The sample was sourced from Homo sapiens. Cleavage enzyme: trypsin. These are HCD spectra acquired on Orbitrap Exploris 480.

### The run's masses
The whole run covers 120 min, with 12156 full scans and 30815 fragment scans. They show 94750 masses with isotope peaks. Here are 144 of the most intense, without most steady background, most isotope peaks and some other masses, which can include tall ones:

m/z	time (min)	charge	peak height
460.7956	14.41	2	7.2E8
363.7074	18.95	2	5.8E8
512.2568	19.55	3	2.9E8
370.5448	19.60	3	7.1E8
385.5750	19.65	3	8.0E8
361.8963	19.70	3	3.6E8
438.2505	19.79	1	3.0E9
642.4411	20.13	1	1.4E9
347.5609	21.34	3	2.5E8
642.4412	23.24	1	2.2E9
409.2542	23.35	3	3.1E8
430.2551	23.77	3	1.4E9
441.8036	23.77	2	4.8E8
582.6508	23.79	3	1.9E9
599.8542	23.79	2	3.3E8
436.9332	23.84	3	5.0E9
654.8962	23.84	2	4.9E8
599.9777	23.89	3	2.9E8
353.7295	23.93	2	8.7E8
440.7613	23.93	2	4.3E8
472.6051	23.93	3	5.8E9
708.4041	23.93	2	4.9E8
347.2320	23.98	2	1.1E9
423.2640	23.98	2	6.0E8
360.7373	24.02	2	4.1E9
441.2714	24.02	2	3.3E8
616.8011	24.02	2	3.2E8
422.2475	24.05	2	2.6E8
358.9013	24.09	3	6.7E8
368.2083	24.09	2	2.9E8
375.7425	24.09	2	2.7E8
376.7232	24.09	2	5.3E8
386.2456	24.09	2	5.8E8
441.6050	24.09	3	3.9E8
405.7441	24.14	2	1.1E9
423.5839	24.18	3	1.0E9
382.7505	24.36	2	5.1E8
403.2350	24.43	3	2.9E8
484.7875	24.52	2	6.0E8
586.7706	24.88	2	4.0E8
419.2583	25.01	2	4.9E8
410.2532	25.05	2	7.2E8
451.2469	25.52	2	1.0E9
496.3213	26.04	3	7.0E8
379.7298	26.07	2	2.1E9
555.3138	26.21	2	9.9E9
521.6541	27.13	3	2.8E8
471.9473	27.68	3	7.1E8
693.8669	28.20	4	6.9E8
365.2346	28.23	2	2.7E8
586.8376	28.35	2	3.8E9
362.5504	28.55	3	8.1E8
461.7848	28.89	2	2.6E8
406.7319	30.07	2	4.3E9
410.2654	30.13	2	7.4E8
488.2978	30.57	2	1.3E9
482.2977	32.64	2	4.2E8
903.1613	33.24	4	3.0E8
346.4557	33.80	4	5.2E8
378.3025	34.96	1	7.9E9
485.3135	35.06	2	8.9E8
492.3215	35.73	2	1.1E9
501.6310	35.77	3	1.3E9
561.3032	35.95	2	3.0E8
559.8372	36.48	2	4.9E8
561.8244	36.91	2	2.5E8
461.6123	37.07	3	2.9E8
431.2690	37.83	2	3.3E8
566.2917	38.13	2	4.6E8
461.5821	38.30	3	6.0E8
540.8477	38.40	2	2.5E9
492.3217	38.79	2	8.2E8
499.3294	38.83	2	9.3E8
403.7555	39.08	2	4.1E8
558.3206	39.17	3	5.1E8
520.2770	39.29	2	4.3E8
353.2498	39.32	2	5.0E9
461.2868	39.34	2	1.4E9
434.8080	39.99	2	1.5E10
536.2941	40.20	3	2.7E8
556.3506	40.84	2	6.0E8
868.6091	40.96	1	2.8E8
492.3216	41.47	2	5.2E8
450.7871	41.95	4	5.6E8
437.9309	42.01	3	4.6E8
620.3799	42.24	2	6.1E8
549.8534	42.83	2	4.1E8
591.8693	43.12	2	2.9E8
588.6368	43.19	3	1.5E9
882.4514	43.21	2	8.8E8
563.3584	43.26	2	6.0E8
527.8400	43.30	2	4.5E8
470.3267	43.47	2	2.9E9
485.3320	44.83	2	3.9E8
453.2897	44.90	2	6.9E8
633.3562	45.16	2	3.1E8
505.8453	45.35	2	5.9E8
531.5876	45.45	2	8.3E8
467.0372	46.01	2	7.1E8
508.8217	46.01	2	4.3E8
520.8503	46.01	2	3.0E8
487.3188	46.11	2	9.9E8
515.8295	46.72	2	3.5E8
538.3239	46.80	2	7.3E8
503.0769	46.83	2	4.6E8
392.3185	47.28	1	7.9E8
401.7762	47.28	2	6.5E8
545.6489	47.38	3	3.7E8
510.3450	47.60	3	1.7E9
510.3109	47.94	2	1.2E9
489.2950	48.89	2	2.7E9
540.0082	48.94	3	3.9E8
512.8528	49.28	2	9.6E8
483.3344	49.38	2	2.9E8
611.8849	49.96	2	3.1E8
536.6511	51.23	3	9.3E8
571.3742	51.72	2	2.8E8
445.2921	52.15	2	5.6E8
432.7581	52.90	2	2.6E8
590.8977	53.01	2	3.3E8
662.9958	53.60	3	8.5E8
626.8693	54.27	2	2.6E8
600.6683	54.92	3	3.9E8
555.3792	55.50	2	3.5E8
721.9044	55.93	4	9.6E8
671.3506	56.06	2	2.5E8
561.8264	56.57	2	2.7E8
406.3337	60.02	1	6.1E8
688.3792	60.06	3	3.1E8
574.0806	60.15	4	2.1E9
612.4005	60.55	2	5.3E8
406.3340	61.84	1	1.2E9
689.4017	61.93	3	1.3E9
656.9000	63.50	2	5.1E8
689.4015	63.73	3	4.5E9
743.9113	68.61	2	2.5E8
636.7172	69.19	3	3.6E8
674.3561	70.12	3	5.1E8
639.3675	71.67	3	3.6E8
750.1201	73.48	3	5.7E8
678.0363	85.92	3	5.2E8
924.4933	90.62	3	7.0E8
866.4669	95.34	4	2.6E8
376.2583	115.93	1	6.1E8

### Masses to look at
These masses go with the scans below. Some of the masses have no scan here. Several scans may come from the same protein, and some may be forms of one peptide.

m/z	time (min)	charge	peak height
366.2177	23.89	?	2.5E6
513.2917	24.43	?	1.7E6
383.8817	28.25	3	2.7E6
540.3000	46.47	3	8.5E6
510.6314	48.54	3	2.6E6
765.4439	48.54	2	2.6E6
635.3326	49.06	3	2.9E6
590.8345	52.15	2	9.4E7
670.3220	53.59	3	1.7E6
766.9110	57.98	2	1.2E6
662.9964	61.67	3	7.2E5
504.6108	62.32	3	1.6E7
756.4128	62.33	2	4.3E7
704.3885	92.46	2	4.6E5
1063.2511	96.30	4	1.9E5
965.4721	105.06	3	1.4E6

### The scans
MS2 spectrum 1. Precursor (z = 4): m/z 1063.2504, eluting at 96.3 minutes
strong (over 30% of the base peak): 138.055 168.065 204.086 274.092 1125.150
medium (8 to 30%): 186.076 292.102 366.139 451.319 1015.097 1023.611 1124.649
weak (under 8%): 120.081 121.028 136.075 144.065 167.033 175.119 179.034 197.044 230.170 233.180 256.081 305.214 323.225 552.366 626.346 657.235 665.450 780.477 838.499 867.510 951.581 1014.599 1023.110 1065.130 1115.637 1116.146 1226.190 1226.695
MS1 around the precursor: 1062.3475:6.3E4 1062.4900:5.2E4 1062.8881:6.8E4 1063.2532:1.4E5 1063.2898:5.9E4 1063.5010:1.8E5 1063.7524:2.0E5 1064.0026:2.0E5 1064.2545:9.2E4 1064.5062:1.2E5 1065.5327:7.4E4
Peak identities:
451.319  y1 +K(+304.21)
552.366  y2 +T
665.450  y3 +I
780.477  y4 +D
867.510  y5 +S
838.499  b5
951.581  b6 +L
138.055  ox HexNAc fragment
144.065  ox HexNAc fragment
168.065  ox HexNAc-2H2O
186.076  ox HexNAc-H2O
204.086  ox HexNAc
274.092  ox NeuAc-H2O
292.102  ox NeuAc
366.139  ox HexHexNAc
657.235  ox HexHexNAcNeuAc
1023.110  Y0²⁺
1124.649  Y1²⁺
1226.190  Y2²⁺
136.075  immonium Y
305.214  whole tag
1023.611  Y0²⁺+i
1125.150  Y1²⁺+i
1226.695  Y2²⁺+i
Match: (+304.21)-IYSGILN(+2204.77)LSDITK(+304.21) (90%)

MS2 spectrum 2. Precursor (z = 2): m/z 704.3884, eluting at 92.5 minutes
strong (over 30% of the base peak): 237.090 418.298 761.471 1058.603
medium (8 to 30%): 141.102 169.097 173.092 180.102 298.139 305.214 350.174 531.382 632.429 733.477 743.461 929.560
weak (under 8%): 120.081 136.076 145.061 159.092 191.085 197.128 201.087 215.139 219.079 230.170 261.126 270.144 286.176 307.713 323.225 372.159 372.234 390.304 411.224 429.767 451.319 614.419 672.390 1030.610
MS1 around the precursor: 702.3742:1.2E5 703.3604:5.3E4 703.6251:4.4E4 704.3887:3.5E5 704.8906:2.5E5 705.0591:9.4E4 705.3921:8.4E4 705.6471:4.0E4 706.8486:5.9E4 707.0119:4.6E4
Peak identities:
237.090  y2 +M(+15.99)A
350.174  y3 +I
418.298  b1 +(+304.21)-L
531.382  b2 +I
632.429  b3 +T
761.471  b4 +E
929.560  b6 +PA
1058.603  b7 +E
173.092  y2-CH4SO
219.079  y2-H2O
286.176  y3-CH4SO
614.419  b3-H2O
743.461  b4-H2O
390.304  a1
733.477  a4
1030.610  a7
672.390  prec-CH4SO²⁺
141.102  internal PA-CO
169.097  internal PA
197.128  internal IT-H2O
201.087  internal AE
215.139  internal IT
261.126  internal IM(+15.99)
298.139  internal EPA
411.224  internal PAEI
305.214  whole tag
Match: (+304.21)-LITEPAEIM(+15.99)A (99%)

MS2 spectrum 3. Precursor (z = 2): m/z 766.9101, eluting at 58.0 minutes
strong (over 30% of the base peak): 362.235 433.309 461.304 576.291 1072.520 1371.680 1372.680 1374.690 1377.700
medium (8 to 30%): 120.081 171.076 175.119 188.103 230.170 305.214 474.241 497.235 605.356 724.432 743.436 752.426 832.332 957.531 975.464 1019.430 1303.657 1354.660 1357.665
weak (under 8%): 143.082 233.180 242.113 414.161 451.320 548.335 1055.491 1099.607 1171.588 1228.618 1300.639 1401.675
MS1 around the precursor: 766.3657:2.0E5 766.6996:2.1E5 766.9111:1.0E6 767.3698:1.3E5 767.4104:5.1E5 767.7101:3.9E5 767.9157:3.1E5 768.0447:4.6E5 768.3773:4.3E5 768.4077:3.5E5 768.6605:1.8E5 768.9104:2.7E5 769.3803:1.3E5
Peak identities:
175.119  y1 +R
576.291  y6
975.464  y10
1072.520  y11 +P
1171.588  y12 +V
362.235  b1 +(+304.21)-G
461.304  b2 +V
743.436  b5 +PGQ
957.531  b7 +VD
1099.607  b9 +AA
1055.491  y11-NH3
433.309  a2
143.082  internal AA
497.235  internal PGQVD
305.214  whole tag
Match: (+304.21)-GVPGQVDAAMAGR (99%)

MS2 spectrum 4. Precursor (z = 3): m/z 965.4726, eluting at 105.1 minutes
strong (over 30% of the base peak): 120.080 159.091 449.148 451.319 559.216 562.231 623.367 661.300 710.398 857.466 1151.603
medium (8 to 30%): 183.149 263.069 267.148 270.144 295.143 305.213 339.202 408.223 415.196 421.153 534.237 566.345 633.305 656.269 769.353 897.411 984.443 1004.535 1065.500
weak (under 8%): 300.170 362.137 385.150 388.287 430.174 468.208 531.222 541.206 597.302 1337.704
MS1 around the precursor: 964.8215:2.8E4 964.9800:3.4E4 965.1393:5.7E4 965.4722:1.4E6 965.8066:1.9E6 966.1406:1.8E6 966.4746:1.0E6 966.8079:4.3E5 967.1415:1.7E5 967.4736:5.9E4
Peak identities:
451.319  y1 +K(+304.21)
566.345  y2 +D
623.367  y3 +G
710.398  y4 +S
857.466  y5 +F
1004.535  y6 +F
1151.603  y7 +F
1337.704  y9 +SV
263.069  b2 +M(+15.99)D
449.148  b3 +W
562.231  b4 +L
661.300  b5 +V
385.150  b3-CH4SO
597.302  b5-CH4SO
421.153  a3
534.237  a4
633.305  a5
267.148  internal FF-CO
270.144  internal PAT
295.143  internal FF
300.170  internal WL
339.202  internal PIQ
415.196  internal DWL
430.174  internal PATC(+57.02)
559.216  internal PATC(+57.02)E
656.269  internal PATC(+57.02)EP
120.080  immonium F
159.091  immonium W
305.213  whole tag
Match: M(+15.99)DWLVPATC(+57.02)EPIQSVFFFSGDK(+304.21) (95%)

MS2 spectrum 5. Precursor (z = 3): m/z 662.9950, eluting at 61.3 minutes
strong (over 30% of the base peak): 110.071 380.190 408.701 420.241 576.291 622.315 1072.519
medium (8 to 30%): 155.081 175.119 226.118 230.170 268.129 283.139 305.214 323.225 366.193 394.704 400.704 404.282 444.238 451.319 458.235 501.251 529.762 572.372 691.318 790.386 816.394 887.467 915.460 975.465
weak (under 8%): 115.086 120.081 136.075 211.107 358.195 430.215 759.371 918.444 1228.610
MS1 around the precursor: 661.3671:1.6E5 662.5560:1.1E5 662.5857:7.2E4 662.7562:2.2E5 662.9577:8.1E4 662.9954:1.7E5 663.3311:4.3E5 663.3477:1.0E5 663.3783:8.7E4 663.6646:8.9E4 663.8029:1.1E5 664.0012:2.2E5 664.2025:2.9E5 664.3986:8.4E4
Against scan 3, this peptide measures about 454.16 Da heavier. Shared peaks include that scan's y1, y6, y10 and y11. Moved by the same mass: that scan's b1 to 816.394 (b4 here), b2 to 915.460 (b5 here).
Peak identities:
175.119  y1 +R
576.291  y6
691.318  y7 +D
790.386  y8 +V
918.444  y9 +Q
975.465  y10 +G
1072.519  y11 +P
1228.610  y13 +GV
420.241  b1 +(+304.21)-D
622.315  b2 +W(+15.99)
759.371  b3 +H
380.190  b3²⁺
816.394  b4 +G
408.701  b4²⁺
915.460  b5 +V
458.235  b5²⁺
887.467  a5
155.081  internal PG
283.139  internal PGQ
110.071  immonium H
305.214  whole tag
Match: (+304.21)-DW(+15.99)HGVPGQVDAAMAGR (75%)

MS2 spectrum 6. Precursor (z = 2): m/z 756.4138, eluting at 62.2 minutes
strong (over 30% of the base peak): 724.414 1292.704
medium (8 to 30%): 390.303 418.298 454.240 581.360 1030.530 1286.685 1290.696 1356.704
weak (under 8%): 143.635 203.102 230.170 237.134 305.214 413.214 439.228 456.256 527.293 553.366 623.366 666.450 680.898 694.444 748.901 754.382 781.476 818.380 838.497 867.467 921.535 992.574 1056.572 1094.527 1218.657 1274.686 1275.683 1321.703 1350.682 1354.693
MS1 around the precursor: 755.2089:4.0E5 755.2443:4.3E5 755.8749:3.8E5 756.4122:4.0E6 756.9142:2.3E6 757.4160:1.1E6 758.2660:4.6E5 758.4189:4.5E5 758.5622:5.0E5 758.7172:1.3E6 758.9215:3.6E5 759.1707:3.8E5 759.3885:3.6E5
Peak identities:
203.102  y2 +PS
456.256  y4 +PR
527.293  y5 +A
818.380  y8 +SGM(+15.99)
1094.527  y10 +YI
418.298  b1 +(+304.21)-I
581.360  b2 +Y
694.444  b3 +I
781.476  b4 +S
838.497  b5 +G
1056.572  b7 +M(+15.99)A
439.228  y4-NH3
754.382  y8-CH4SO
867.467  y9-CH4SO
1030.530  y10-CH4SO
921.535  b6-CH4SO
992.574  b7-CH4SO
1292.704  b9-NH3
390.303  a1
553.366  a2
666.450  a3
724.414  prec-CH4SO²⁺
305.214  whole tag
Match: (+304.21)-IYISGM(+15.99)APRPS (99%)

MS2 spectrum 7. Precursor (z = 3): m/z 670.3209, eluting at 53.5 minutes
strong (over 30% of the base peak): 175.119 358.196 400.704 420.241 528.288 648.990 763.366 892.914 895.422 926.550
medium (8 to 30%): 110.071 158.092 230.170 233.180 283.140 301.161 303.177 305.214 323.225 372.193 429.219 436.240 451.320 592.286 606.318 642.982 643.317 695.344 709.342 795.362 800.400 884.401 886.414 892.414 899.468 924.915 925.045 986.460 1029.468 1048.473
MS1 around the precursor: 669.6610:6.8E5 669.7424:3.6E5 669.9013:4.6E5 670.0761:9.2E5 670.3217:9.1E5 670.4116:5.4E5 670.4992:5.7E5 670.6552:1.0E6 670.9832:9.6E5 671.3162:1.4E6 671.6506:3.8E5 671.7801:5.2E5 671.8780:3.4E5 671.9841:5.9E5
Peak identities:
175.119  y1 +R
303.177  y3 +AG
592.286  y6 +AAM(+15.99)
795.362  y15²⁺
420.241  b1 +(+304.21)-D
606.318  b2 +W
372.193  b3²⁺ +H
800.400  b4 +G
400.704  b4²⁺
899.468  b5 +V
709.342  b10²⁺
158.092  y1-NH3
528.288  y6-CH4SO
763.366  y15-CH4SO²⁺
648.990  prec-CH4SO³⁺
283.140  internal PGQ
110.071  immonium H
305.214  whole tag
Match: (+304.21)-DWHGVPGQVDAAM(+15.99)AGR with a sodium ion in place of a proton (+21.982 Da); the site is not settled (90%)

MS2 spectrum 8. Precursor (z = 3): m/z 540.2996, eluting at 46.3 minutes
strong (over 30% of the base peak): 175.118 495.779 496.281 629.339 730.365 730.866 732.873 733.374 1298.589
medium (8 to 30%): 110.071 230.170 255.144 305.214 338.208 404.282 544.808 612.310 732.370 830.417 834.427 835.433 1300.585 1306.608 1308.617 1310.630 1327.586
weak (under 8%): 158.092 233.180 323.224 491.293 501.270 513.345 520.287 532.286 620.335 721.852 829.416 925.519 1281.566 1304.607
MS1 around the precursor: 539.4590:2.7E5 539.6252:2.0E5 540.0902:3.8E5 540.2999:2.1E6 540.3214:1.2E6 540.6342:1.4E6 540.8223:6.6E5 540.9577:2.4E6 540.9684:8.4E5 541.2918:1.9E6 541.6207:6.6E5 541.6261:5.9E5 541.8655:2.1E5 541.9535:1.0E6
Peak identities:
175.118  y1 +R
532.286  y4 +PYP
629.339  y5 +P
338.208  b3²⁺ +(+304.21)-RVD
495.779  b6²⁺ +TVD
158.092  y1-NH3
255.144  y2-NH3
612.310  y5-NH3
305.214  whole tag
Match: (+304.21)-RVDTVDPPYPR (90%)

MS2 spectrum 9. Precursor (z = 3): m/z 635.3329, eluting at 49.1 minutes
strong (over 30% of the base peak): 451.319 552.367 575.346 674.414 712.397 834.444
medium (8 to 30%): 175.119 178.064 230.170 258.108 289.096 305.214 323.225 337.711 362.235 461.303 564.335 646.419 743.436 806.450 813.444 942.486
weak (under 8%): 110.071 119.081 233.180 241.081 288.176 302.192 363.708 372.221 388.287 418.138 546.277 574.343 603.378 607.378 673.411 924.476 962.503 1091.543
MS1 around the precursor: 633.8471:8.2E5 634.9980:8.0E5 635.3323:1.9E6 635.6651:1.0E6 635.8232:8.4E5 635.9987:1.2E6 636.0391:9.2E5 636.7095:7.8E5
Peak identities:
451.319  y1 +K(+304.21)
552.367  y2 +T
712.397  y3 +C(+57.02)
813.444  y4 +T
942.486  y5 +E
362.235  b1 +(+304.21)-G
461.303  b2 +V
575.346  b3 +N
674.414  b4 +V
834.444  b5 +C(+57.02)
962.503  b6 +Q
1091.543  b7 +E
924.476  y5-H2O
646.419  a4
806.450  a5
258.108  internal QE
289.096  internal C(+57.02)Q
418.138  internal C(+57.02)QE
305.214  whole tag
Match: (+304.21)-GVNVC(+57.02)QETC(+57.02)TK(+304.21) (99%)

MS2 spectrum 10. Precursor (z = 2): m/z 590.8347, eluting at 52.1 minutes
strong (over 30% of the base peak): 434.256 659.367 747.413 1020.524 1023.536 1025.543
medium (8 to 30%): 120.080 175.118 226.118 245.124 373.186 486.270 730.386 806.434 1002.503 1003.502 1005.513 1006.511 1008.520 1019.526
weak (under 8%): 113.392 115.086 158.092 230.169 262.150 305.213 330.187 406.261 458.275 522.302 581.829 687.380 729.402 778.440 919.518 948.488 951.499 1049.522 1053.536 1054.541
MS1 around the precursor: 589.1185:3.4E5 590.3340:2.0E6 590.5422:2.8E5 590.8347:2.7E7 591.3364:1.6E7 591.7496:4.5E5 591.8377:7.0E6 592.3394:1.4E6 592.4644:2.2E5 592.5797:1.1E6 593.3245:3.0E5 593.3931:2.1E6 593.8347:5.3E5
Peak identities:
175.118  y1 +R
262.150  y2 +S
522.302  y4 +FI
747.413  y6 +PQ
434.256  b1 +(+304.21)-Q(+0.98)
659.367  b3 +PQ
806.434  b4 +F
919.518  b5 +I
158.092  y1-NH3
245.124  y2-NH3
729.402  y6-H2O
730.386  y6-NH3
406.261  a1
778.440  a4
581.829  prec-H2O²⁺
226.118  internal PQ
373.186  internal PQF
486.270  internal PQFI
120.080  immonium F
305.213  whole tag
Match: (+304.21)-Q(+0.98)PQFISR (99%)

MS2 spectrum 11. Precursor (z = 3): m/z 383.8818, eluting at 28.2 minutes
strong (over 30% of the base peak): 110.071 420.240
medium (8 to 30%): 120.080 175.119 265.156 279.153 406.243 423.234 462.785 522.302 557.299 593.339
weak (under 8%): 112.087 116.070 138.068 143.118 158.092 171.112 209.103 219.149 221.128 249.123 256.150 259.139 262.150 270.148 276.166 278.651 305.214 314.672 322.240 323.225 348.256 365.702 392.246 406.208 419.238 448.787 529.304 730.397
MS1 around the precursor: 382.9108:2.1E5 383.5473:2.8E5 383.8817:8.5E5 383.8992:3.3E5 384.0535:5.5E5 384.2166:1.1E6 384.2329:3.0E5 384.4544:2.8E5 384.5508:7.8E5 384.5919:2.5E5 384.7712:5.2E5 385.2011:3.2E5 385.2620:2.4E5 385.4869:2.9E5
Peak identities:
175.119  y1 +R
276.166  y2 +T
423.234  y3 +F
522.302  y4 +V
593.339  y5 +A
730.397  y6 +H
365.702  y6²⁺
420.240  b1 +(+304.21)-D
557.299  b2 +H
279.153  b2²⁺
314.672  b3²⁺ +A
158.092  y1-NH3
259.139  y2-NH3
406.208  y3-NH3
270.148  b2-H2O²⁺
392.246  a1
529.304  a2
143.118  internal AV-CO
171.112  internal AV
209.103  internal HA
221.128  internal FT-CO
249.123  internal FT
110.071  immonium H
112.087  immonium R-NH3
120.080  immonium F
305.214  whole tag
Match: (+304.21)-DHAVFTR (99%)

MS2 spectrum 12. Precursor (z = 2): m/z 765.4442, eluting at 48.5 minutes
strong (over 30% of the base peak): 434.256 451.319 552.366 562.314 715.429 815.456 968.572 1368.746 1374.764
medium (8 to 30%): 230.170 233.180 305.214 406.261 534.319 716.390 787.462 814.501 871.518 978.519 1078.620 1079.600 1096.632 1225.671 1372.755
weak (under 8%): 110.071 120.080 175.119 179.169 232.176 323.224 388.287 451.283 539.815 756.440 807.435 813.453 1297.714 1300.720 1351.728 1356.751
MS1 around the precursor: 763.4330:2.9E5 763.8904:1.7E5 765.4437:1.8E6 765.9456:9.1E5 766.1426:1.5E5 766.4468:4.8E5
Peak identities:
451.319  y1 +K(+304.21)
552.366  y2 +T
715.429  y3 +Y
814.501  y4 +V
871.518  y5 +G
968.572  y6 +P
1096.632  y7 +Q
434.256  b1 +(+304.21)-E
562.314  b2 +Q
716.390  b4 +PG
815.456  b5 +V
978.519  b6 +Y
1078.620  y7-H2O
1079.600  y7-NH3
539.815  y7-H2O²⁺
406.261  a1
534.319  a2
787.462  a5
756.440  prec-H2O²⁺
305.214  whole tag
Match: (+304.21)-EQPGVYTK(+304.21) (99%)

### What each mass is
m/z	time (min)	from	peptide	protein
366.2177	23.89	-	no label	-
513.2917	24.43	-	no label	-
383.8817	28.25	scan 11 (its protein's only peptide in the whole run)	(+304.21)-DHAVFTR	DNAJA1 (rests on one peptide)
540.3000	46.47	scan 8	(+304.21)-RVDTVDPPYPR	VTN
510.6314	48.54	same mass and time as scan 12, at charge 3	(+304.21)-EQPGVYTK(+304.21)	KLKB1
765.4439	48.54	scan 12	(+304.21)-EQPGVYTK(+304.21)	KLKB1
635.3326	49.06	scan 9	(+304.21)-GVNVC(+57.02)QETC(+57.02)TK(+304.21)	KLKB1
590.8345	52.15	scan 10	(+304.21)-Q(+0.98)PQFISR	VTN (or a close relative)
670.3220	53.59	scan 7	(+304.21)-DWHGVPGQVDAAM(+15.99)AGR + a sodium ion in place of a proton (+21.982 Da) (site open)	VTN
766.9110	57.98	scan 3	(+304.21)-GVPGQVDAAMAGR	VTN
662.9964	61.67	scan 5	(+304.21)-DW(+15.99)HGVPGQVDAAMAGR (uncertain)	VTN, if the peptide is right
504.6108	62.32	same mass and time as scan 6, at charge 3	(+304.21)-IYISGM(+15.99)APRPS	VTN
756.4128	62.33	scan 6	(+304.21)-IYISGM(+15.99)APRPS	VTN
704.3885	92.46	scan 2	(+304.21)-LITEPAEIM(+15.99)A	CAP2
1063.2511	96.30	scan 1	(+304.21)-IYSGILN(+2204.77)LSDITK(+304.21)	KLKB1
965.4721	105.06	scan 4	M(+15.99)DWLVPATC(+57.02)EPIQSVFFFSGDK(+304.21)	VTN

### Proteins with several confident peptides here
- Scans 1, 9 and 12: 3 peptides of Plasma kallikrein (KLKB1, P03952). These scans cover residues 314-324, 447-459 and 606-613 of its 638 residues.
- Scans 3, 4, 6, 7, 8 and 10: 6 peptides of Vitronectin (VTN, P04004). These scans cover residues 331-364, 422-443 and 453-463 of its 478 residues. 1 of the peptides could also come from a close relative. Scan 5 may belong here too.